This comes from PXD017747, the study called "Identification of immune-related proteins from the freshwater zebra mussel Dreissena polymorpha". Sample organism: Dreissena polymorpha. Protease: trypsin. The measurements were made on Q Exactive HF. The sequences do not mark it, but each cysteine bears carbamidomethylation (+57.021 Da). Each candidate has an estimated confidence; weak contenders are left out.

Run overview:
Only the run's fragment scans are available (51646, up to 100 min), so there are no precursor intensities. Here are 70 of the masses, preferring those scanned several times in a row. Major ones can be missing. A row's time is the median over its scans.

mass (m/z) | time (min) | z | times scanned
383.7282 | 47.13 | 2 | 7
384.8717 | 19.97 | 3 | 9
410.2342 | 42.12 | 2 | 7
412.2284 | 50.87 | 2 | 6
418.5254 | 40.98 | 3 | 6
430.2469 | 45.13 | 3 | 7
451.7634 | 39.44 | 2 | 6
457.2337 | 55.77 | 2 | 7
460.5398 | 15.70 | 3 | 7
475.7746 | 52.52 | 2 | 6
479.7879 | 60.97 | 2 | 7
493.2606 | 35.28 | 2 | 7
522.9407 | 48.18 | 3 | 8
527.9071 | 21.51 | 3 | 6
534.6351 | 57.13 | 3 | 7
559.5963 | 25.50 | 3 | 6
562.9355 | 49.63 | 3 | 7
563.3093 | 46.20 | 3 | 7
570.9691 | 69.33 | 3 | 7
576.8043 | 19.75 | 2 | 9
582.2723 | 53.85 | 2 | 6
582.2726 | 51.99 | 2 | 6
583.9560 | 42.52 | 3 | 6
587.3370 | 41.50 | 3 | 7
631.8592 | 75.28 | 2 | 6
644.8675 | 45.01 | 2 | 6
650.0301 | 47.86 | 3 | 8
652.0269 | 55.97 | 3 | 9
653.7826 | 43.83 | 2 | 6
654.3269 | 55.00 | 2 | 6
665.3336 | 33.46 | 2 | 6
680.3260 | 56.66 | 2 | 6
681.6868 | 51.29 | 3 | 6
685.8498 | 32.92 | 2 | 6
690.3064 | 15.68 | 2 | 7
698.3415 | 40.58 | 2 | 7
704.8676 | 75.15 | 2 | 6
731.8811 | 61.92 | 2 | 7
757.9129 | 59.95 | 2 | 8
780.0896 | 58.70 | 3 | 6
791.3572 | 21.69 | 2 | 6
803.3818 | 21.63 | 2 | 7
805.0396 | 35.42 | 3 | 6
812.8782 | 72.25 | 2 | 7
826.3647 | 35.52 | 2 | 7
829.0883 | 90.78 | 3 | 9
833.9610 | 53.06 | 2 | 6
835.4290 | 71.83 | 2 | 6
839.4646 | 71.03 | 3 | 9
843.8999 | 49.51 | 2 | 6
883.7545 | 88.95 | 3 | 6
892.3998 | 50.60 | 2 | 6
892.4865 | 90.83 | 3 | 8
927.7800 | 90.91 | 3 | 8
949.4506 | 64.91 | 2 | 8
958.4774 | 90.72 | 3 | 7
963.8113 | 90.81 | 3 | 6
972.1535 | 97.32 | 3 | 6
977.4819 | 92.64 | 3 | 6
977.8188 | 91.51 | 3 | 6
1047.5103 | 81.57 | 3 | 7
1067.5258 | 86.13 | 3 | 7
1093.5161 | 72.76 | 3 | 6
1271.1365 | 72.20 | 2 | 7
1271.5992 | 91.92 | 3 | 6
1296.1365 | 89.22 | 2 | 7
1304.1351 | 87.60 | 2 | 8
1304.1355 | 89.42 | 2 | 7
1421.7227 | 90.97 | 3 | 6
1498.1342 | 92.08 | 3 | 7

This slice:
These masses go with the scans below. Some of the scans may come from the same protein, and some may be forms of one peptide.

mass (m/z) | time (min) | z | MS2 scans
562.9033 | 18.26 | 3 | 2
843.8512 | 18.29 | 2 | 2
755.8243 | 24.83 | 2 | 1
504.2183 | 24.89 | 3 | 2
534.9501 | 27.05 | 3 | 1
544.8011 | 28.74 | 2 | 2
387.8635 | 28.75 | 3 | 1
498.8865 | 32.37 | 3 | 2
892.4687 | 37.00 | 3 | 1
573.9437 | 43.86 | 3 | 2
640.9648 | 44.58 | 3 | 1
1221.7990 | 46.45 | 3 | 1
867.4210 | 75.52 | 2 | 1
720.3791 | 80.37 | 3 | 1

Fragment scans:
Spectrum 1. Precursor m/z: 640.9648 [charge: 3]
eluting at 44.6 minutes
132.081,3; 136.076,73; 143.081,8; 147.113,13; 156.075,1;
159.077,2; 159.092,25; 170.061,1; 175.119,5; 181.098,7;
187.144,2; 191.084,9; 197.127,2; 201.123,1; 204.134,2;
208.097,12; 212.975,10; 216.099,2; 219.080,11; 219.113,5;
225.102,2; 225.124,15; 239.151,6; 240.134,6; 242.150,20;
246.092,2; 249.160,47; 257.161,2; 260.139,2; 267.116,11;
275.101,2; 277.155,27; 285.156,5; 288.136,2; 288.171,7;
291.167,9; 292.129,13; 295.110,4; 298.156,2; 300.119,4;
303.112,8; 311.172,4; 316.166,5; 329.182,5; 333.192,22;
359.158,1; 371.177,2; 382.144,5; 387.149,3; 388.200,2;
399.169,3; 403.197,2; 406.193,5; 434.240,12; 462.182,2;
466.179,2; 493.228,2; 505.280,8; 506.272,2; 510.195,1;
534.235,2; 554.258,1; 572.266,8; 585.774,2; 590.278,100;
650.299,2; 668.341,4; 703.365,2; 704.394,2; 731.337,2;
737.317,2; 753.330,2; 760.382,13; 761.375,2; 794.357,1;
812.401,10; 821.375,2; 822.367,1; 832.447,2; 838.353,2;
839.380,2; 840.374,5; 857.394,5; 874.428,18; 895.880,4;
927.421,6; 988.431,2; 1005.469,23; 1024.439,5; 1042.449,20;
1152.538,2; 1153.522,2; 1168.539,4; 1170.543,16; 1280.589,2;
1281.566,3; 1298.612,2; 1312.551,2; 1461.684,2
Peptide matches:
  LQSMYQKDDGSYATWK (confidence 75%)
Peak labels: 136.076: imm(Y) | 159.092: imm(W) | 333.192: y2 | 1042.449: y9 | 242.150: b2 | 1170.543: y10 | 225.124: b2-NH3 | 147.113: y1 | 434.240: y3 | 812.401: y7 | 505.280: y4 | 927.421: y8 | 840.374: y14²⁺ | 329.182: b3 | 316.166: y2-NH3 | 382.144: int(SMY) | 1024.439: y9-H2O | 668.341: y5 | 311.172: b3-H2O | 1281.566: y11-NH3 | 585.774: y10²⁺ | 731.337: y12²⁺ | 1152.538: y10-H2O | 1298.612: y11 | 1280.589: y11-H2O | 1153.522: y10-NH3 | 359.158: int(KDD)

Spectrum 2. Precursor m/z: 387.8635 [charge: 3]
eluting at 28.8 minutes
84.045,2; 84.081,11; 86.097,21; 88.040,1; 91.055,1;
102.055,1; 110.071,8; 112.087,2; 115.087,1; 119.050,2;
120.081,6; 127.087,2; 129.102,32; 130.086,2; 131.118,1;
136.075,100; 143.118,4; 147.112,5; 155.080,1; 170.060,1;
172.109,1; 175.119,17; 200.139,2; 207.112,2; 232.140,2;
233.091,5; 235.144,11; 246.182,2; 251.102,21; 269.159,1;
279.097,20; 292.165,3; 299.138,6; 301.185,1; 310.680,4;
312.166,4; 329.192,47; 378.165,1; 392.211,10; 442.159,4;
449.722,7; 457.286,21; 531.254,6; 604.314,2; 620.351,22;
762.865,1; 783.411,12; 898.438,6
Peptide matches:
  YDVYLLSCK via the M+1 peak (confidence 80%)
Peak labels: 136.075: imm(Y) | 129.102: y1-H2O | 620.351: y5 | 251.102: a2 | 86.097: imm(L/I) | 279.097: b2 | 783.411: y6 | 84.081: imm(K-NH3) | 392.211: y6²⁺ | 147.112: y1 | 310.680: y5²⁺ | 130.086: y1-NH3 | 378.165: b3 | 88.040: imm(D)

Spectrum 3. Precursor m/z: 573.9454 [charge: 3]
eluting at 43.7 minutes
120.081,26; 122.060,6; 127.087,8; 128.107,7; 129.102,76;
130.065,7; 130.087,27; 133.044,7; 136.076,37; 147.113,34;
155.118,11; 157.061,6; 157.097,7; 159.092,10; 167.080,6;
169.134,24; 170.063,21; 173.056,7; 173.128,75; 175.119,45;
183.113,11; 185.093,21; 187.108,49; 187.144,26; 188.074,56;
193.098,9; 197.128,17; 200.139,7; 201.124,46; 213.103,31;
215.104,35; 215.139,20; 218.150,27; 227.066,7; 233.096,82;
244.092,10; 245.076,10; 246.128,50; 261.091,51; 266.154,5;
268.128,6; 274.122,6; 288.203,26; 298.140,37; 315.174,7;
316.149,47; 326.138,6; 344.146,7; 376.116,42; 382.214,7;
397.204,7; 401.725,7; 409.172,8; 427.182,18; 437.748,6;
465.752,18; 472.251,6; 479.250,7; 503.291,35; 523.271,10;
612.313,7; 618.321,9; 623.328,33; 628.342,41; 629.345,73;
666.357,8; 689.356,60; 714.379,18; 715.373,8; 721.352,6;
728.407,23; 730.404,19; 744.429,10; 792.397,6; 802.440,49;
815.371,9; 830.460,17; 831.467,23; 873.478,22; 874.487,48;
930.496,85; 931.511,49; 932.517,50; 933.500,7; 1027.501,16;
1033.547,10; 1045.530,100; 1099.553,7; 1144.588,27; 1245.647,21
Peptide matches:
  MEDVTVDGALADREAK (confidence 99%)
Peak labels: 1045.530: y10 | 930.496: y9 | 233.096: a2 | 129.102: y1-H2O | 689.356: y6 | 261.091: b2 | 802.440: y7 | 316.149: int(DVT) | 201.124: y2-NH3 | 376.116: b3 | 298.140: int(DVT-H2O) | 503.291: y4 | 147.113: y1 | 623.328: y12²⁺ | 130.087: y1-NH3 | 218.150: y2 | 1144.588: y11 | 873.478: y8 | 1245.647: y12 | 465.752: y9²⁺ | 1027.501: y10-H2O | 244.092: int(DGA) | 523.271: y10²⁺ | 618.321: y5 | 200.139: y2-H2O | 401.725: y7²⁺ | 344.146: int(EDV)

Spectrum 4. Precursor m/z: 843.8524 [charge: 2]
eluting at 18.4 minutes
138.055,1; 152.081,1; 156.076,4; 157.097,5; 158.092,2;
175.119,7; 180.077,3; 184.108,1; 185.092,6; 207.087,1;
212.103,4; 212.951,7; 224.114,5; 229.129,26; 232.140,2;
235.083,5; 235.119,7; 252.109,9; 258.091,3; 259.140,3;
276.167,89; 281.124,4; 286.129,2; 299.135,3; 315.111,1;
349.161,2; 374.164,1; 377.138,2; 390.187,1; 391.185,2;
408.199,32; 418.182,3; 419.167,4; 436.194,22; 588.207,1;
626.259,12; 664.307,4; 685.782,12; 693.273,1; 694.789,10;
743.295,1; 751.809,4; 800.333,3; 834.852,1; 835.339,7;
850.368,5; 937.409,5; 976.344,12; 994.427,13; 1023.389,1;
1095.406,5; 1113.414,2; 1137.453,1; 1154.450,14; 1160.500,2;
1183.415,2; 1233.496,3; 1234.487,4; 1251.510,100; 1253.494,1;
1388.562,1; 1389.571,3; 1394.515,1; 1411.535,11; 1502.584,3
Peptide matches:
  SPNHPCGSGECIDTR (confidence 99%)
Peak labels: 1251.510: y11 | 276.167: y2 | 408.199: a4 | 436.194: b4 | 1154.450: y10 | 994.427: y9 | 685.782: y12-H2O²⁺ | 626.259: y11²⁺ | 1411.535: b13 | 694.789: y12²⁺ | 252.109: int(NH) | 235.119: int(HP) | 175.119: y1 | 835.339: precursor-NH3²⁺ | 185.092: b2 | 224.114: int(NH-CO) | 157.097: a2 | 937.409: y8 | 850.368: y7 | 664.307: y5 | 281.124: b3-H2O | 419.167: b8²⁺ | 212.103: int(PN) | 751.809: y13²⁺ | 1234.487: y11-NH3 | 1233.496: y11-H2O | 1502.584: y13 | 418.182: b4-H2O | 258.091: int(PC) | 259.140: y2-NH3 | 299.135: b3 | 800.333: y14²⁺ | 349.161: int(PNH) | 158.092: y1-NH3 | 1183.415: b11 | 1394.515: b13-NH3 | 184.108: int(PN-CO) | 743.295: y13-NH3²⁺ | 1388.562: y12 | 588.207: int(PCGSGE) | 1023.389: b10 | 834.852: precursor-H2O²⁺ | 693.273: b6 | 374.164: y3-NH3 | 315.111: int(PCG)

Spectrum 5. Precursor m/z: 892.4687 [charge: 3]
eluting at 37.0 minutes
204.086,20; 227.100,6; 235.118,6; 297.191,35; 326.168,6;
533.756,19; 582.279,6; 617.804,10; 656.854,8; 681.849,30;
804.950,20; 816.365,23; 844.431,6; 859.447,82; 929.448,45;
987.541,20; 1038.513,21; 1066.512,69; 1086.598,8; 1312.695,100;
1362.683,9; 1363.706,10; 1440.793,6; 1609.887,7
Peptide matches:
  VAVPSTVHCDPLIEAQLGGEKDLAR (confidence 40%)
Peak labels: 859.447: b16²⁺ | 1066.512: b10 | 1038.513: a10 | 533.756: b10²⁺ | 1086.598: y10 | 1609.887: y15 | 582.279: b11²⁺

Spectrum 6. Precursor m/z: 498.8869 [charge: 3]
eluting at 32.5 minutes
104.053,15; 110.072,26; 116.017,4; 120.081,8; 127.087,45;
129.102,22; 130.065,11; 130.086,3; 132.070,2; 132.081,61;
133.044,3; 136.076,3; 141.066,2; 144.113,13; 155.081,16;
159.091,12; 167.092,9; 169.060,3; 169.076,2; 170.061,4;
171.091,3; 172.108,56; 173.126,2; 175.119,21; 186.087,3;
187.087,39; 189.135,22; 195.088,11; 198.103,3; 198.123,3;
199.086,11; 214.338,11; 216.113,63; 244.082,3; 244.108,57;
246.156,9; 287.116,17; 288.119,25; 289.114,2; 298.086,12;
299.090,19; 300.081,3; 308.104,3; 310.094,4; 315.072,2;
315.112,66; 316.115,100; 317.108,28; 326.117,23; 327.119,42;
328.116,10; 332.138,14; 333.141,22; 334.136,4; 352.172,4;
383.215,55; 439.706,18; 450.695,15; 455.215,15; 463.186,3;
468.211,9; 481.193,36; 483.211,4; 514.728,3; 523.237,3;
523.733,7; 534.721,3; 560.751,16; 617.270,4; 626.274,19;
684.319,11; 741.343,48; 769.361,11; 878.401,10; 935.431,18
Peptide matches:
  GWMGQGHGWDHAR (confidence 99%)
Peak labels: 216.113: a2 | 244.108: b2 | 383.215: y3 | 741.343: y6 | 110.072: imm(H) | 175.119: y1 | 626.274: y11²⁺ | 935.431: y8 | 439.706: y7²⁺ | 560.751: y10²⁺ | 104.053: imm(M) | 159.091: imm(W) | 684.319: y5 | 878.401: y7 | 468.211: y8²⁺ | 246.156: y2 | 523.733: y9-NH3²⁺ | 617.270: y11-H2O²⁺ | 523.237: y9-H2O²⁺

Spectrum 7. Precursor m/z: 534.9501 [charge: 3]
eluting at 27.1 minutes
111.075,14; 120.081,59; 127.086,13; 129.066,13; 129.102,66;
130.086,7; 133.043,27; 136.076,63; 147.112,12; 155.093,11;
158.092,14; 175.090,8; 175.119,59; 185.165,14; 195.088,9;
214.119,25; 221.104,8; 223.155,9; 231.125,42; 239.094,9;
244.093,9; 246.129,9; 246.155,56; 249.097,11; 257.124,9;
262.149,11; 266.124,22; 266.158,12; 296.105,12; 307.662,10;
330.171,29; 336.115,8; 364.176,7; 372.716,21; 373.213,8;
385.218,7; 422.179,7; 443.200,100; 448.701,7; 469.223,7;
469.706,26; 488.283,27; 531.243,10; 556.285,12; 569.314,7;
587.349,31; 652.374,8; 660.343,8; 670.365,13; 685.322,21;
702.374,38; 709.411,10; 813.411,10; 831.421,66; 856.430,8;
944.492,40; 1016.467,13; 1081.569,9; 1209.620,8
Peptide matches:
  KHQQHIEDVLEAR (confidence 99%)
Peak labels: 831.421: y7 | 175.119: y1 | 246.155: y2 | 944.492: y8 | 702.374: y6 | 587.349: y5 | 330.171: b5²⁺ | 488.283: y4 | 158.092: y1-NH3 | 266.158: b2 | 813.411: y7-H2O | 531.243: int(HQQH) | 1081.569: y9 | 660.343: y11-H2O²⁺ | 1209.620: y10

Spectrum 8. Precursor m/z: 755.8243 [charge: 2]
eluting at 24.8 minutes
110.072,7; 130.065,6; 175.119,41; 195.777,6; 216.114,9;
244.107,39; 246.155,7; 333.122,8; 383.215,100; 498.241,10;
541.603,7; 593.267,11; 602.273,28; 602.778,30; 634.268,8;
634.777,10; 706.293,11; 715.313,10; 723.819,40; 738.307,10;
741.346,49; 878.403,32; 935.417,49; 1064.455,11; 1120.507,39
Relative to scan 6, the neutral mass is about 16.00 Da heavier. The peaks in common include scan 6's b2, y1, y2, y3, y6, y7 and y8. Shifted by that mass, divided by the ion's charge: scan 6's y11²⁺ to 634.268.
Peptide matches:
  GWM[Oxidation]GQGHGWDHAR (confidence 99%)
Peak labels: 383.215: y3 | 741.346: y6 | 935.417: y8 | 175.119: y1 | 723.819: precursor-CH4SO²⁺ | 1120.507: y10 | 244.107: b2 | 878.403: y7 | 602.778: y11-CH4SO²⁺ M+1 | 602.273: y11-CH4SO²⁺ | 498.241: y4 | 216.114: a2 | 634.268: y11²⁺ | 333.122: int(M[Oxidation]GQ) | 110.072: imm(H) | 246.155: y2

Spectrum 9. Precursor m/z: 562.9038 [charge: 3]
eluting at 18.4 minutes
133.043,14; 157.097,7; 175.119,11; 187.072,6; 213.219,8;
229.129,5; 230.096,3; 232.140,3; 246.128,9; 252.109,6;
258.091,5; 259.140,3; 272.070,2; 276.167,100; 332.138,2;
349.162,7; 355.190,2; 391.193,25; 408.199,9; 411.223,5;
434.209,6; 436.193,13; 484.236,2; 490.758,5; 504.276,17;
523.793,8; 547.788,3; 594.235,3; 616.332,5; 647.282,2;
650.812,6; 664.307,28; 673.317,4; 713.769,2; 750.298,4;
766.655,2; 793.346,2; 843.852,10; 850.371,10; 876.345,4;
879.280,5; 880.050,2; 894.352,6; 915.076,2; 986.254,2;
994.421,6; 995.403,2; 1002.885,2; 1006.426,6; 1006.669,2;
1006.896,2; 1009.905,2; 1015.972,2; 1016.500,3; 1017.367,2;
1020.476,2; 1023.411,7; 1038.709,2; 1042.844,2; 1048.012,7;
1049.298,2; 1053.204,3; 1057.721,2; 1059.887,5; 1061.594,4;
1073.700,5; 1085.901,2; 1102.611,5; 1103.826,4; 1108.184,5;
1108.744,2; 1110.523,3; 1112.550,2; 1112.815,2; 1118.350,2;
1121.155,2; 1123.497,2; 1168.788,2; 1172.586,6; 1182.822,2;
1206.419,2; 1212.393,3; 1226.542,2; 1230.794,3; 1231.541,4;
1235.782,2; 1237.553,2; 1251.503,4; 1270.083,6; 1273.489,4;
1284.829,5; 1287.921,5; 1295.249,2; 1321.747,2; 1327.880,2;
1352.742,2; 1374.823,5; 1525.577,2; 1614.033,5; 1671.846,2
Same neutral mass as scan 4, at another charge and at about the same time. Shared peaks include scan 4's b4, y1, y2, y5, y7, y9 and y11.
Peptide matches:
  SPNHPCGSGECIDTR (confidence 99%)
Peak labels: 276.167: y2 | 664.307: y5 | 391.193: y3 | 504.276: y4 | 133.043: imm(C(cam)) | 436.193: b4 | 175.119: y1 | 850.371: y7 | 843.852: precursor²⁺ | 408.199: a4 | 157.097: a2 | 349.162: int(PNH) | 252.109: int(NH) | 187.072: int(GE) | 894.352: b9 | 994.421: y9 | 258.091: int(PC) | 750.298: b7 | 1251.503: y11 | 876.345: b9-H2O | 230.096: int(PC-CO) | 259.140: y2-NH3 | 793.346: y6 | 647.282: y5-NH3

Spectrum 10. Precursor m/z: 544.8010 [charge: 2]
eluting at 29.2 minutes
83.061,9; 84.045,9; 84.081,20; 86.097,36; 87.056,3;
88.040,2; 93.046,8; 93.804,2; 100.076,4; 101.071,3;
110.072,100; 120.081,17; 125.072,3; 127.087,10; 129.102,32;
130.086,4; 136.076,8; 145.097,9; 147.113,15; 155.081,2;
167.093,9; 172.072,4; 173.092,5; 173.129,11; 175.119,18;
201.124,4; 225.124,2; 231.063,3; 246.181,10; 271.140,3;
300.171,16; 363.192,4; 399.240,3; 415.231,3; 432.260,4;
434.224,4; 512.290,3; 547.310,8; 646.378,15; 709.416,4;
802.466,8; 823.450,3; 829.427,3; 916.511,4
Peptide matches:
  ATNGVVLASEK (confidence 99%)
Peak labels: 86.097: imm(L/I) | 129.102: y1-H2O | 84.081: imm(K-NH3) | 646.378: y6 | 147.113: y1 | 145.097: a2 | 84.045: imm(E-H2O) | 802.466: y8 | 547.310: y5 | 173.092: b2 | 130.086: y1-NH3 | 363.192: y3 | 434.224: y4 | 916.511: y9 | 271.140: int(NGV) | 87.056: imm(N) | 155.081: b2-H2O

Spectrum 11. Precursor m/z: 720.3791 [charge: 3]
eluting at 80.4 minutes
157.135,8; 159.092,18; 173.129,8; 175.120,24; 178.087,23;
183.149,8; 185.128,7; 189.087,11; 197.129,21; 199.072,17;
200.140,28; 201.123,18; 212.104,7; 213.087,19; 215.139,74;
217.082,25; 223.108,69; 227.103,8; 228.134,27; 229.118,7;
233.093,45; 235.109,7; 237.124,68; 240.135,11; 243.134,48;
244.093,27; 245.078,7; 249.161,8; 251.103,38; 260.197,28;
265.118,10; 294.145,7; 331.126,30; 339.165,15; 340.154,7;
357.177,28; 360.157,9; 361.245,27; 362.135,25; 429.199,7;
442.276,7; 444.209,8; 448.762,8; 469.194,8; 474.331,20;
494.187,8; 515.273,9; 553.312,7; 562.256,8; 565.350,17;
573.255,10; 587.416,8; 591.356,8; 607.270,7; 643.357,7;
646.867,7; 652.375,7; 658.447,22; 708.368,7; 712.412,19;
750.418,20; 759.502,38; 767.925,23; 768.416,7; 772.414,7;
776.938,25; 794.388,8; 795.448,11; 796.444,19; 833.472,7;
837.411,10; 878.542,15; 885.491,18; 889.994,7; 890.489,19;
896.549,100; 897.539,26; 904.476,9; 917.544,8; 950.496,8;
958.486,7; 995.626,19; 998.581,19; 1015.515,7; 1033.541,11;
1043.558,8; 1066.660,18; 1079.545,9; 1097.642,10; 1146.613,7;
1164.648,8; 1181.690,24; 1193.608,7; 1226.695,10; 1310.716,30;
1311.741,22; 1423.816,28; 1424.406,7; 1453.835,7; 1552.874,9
Peptide matches:
  YSENLELEDAVHTAILTLK (confidence 99%)
Peak labels: 896.549: y8 | 215.139: int(LT) | 223.108: a2 | 243.134: int(LE) | 233.093: b2-H2O | 759.502: y7 | 251.103: b2 | 331.126: int(SEN) | 1310.716: y12 | 1423.816: y13 | 357.177: int(ENL) | 200.140: int(NL-CO) | 260.197: y2 | 361.245: y3 | 228.134: int(NL) | 244.093: int(EN) | 362.135: b3-H2O | 776.938: y14²⁺ | 217.082: int(SE) | 1181.690: y11 | 767.925: y14-H2O²⁺ | 658.447: y6 | 197.129: int(LT-H2O) | 474.331: y4 | 995.626: y9 | 712.412: y13²⁺ | 890.489: y16²⁺ | 1066.660: y10 | 199.072: int(SE-H2O) | 878.542: y8-H2O | 339.165: int(ENL-H2O) | 189.087: int(SE-CO) | 1552.874: y14 | 587.416: y5 | 591.356: y11²⁺ | 157.135: int(AI-CO) | 1164.648: y11-NH3 | 444.209: int(SENL) | 494.187: b4 | 429.199: int(LEDA) | 768.416: y14-NH3²⁺ | 646.867: y12-H2O²⁺ | 245.078: int(ED) | 185.128: int(AI) | 833.472: y15²⁺ | 607.270: b5

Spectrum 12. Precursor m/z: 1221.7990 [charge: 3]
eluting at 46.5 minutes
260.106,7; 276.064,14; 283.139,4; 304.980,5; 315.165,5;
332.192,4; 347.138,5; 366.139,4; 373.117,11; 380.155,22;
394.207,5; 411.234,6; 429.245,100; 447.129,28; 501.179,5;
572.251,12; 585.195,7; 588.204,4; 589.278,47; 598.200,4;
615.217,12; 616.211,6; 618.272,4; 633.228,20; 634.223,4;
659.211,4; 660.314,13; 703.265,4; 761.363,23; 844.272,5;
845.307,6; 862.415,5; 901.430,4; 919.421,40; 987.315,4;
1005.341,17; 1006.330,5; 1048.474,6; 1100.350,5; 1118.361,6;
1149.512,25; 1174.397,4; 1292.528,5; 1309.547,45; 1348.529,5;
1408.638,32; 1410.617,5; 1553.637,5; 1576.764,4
Peptide matches:
  SVCDGNPDCPDGSDESN[Deamidated]CSSIVCTEGTTACPQGK via the M+1 peak (confidence 75%)
  SVCDGNPDCPDGSDESNCSSIVCTEGTTACPQGK via the M+2 peak (confidence 15%)
The 1 Da shift has two readings: isotope or deamidation.
Peak labels (top candidate): 429.245: y4 | 589.278: y5 | 1309.547: y12 | 919.421: y9 | 1408.638: y13 | 447.129: int(CDGN) | 1149.512: y11 | 761.363: y7 | 633.228: b6 | 1005.341: b9 | 276.064: int(CD) | 660.314: y6 | 615.217: b6-H2O | 572.251: y5-NH3 | 373.117: int(PDC) | 260.106: int(VC) | 585.195: int(PDCPD) | 616.211: b6-NH3 | 411.234: y4-H2O | 1048.474: y10 | 845.307: b8 | 347.138: b3 | 315.165: y3-NH3 | 862.415: y8 | 501.179: b5-H2O | 1292.528: y12-NH3 | 987.315: b9-H2O | 901.430: y9-H2O | 283.139: int(PQG) | 332.192: y3

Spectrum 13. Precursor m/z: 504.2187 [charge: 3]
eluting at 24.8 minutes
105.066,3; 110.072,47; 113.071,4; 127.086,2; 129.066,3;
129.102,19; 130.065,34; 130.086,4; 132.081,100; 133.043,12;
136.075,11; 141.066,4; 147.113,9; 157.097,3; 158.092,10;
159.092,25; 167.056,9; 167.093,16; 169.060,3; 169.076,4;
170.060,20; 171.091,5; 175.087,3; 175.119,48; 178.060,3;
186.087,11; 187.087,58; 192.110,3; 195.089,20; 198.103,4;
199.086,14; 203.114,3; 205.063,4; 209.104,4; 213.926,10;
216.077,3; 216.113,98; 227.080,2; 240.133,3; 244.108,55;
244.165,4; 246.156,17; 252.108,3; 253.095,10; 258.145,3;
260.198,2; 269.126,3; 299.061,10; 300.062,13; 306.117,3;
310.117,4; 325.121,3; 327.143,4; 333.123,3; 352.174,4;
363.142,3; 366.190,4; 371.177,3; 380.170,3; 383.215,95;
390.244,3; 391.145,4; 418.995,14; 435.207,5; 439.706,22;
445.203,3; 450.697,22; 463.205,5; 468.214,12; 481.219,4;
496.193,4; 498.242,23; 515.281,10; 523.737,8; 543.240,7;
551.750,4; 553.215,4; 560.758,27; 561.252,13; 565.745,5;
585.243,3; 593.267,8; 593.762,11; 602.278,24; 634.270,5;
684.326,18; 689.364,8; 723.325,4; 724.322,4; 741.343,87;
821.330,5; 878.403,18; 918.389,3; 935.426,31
The same neutral mass as scan 8, at another charge and at about the same time. Shared peaks include that scan's y1, y2, y3, y4, y6, y7, y8 and y11²⁺.
Peptide matches:
  GWM[Oxidation]GQGHGWDHAR (confidence 99%)
Peak labels: 216.113: a2 | 383.215: y3 | 741.343: y6 | 244.108: b2 | 175.119: y1 | 110.072: imm(H) | 935.426: y8 | 560.758: y10²⁺ | 159.092: imm(W) | 602.278: y11-CH4SO²⁺ | 498.242: y4 | 439.706: y7²⁺ | 195.089: int(GH) | 684.326: y5 | 878.403: y7 | 246.156: y2 | 167.093: int(GH-CO) | 468.214: y8²⁺ | 186.087: int(GQ) | 158.092: y1-NH3 | 253.095: int(DH) | 523.737: y9-NH3²⁺ | 634.270: y11²⁺ | 366.190: y3-NH3 | 391.145: b3 | 551.750: y10-H2O²⁺ | 327.143: b3-CH4SO | 496.193: int(HGWD) | 481.219: y4-NH3 | 209.104: int(HA) | 724.322: y6-NH3 | 723.325: y6-H2O | 205.063: int(M[Oxidation]G) | 371.177: y6²⁺ | 918.389: y8-NH3 | 252.108: int(GHG) | 380.170: int(GQGH) | 333.123: int(M[Oxidation]GQ) | 192.110: y3²⁺

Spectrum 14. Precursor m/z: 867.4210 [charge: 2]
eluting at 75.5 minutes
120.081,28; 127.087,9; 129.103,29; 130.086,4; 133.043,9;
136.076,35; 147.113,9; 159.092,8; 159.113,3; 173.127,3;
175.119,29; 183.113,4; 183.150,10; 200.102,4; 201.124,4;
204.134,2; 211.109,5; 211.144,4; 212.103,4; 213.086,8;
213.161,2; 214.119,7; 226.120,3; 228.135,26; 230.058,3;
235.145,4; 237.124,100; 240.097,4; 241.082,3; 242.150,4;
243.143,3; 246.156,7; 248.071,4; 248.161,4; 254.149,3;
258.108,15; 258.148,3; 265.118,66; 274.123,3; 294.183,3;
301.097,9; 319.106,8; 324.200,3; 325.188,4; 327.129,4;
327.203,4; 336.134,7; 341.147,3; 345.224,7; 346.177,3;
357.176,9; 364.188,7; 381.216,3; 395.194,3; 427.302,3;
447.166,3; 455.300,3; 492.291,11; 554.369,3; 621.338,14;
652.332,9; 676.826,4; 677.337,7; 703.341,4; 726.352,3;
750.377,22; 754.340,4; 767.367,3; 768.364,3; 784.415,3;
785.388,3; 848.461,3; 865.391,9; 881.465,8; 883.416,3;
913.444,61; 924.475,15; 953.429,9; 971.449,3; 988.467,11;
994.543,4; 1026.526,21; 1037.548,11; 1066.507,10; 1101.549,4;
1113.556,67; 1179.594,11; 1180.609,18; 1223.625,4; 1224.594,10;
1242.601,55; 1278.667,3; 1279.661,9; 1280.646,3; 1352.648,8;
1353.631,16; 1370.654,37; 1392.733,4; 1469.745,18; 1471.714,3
Peptide matches:
  TYVQESIYEEFVAR (confidence 99%)
Peak labels: 237.124: a2 | 1113.556: y9 | 265.118: b2 | 913.444: y7 | 1242.601: y10 | 1370.654: y11 | 136.076: imm(Y) | 175.119: y1 | 120.081: imm(F) | 228.135: int(VQ) | 750.377: y6 | 1026.526: y8 | 1469.745: y12 | 1353.631: y11-NH3 | 258.108: int(QE) | 621.338: y5 | 492.291: y4 | 1224.594: y10-H2O | 357.176: int(VQE) | 1352.648: y11-H2O | 364.188: b3 | 246.156: y2 | 345.224: y3 | 676.826: y11-H2O²⁺ | 240.097: int(QE-H2O) | 201.124: int(SI) | 183.113: int(SI-H2O) | 346.177: b3-H2O | 173.127: int(SI-CO)

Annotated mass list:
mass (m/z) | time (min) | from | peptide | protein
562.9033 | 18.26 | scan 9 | SPNHPCGSGECIDTR | Ig-like domain-containing protein (A0A9D4EQ48)
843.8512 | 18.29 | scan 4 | SPNHPCGSGECIDTR | Ig-like domain-containing protein (A0A9D4EQ48)
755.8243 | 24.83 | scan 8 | GWM[Oxidation]GQGHGWDHAR | Ig-like domain-containing protein (A0A9D4EQ48)
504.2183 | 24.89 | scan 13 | GWM[Oxidation]GQGHGWDHAR | Ig-like domain-containing protein (A0A9D4EQ48)
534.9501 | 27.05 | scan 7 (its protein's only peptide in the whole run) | KHQQHIEDVLEAR | Uncharacterized protein (A0A9D4N6X1) (rests on one peptide)
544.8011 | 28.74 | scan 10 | ATNGVVLASEK | Proteasome subunit alpha type (A0A9D3YL62)
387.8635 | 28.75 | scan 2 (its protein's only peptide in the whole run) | YDVYLLSCK via the M+1 peak (uncertain) | Reverse transcriptase zinc-binding domain-containing protein (A0A9D4K2Y9), if the peptide is right (rests on one peptide)
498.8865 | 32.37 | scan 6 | GWMGQGHGWDHAR | Ig-like domain-containing protein (A0A9D4EQ48)
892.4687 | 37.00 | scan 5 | VAVPSTVHCDPLIEAQLGGEKDLAR (only a guess) | -
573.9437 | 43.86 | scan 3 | MEDVTVDGALADREAK | Annexin (A0A9D4HQH4)
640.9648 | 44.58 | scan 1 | LQSMYQKDDGSYATWK (uncertain) | -
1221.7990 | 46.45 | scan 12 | SVCDGNPDCPDGSDESN[Deamidated]CSSIVCTEGTTACPQGK via the M+1 peak (uncertain) | Ig-like domain-containing protein (A0A9D4EQ48)
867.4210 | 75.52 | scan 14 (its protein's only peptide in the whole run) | TYVQESIYEEFVAR | Aldehyde dehydrogenase domain-containing protein (A0A9D4G8T9) (rests on one peptide)
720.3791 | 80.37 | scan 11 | YSENLELEDAVHTAILTLK | Proteasome subunit alpha type (A0A9D3YL62)

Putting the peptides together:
- Scans 4, 6, 8, 9, 12 and 13: 3 peptides of Ig-like domain-containing protein (DPMN_161656, A0A9D4EQ48). These scans cover residues 106-118 and 191-239 of its 267 residues.
- Scans 10 and 11: 2 peptides of Proteasome subunit alpha type (DPMN_075789, A0A9D3YL62). These scans cover residues 39-49 and 179-197 of its 235 residues.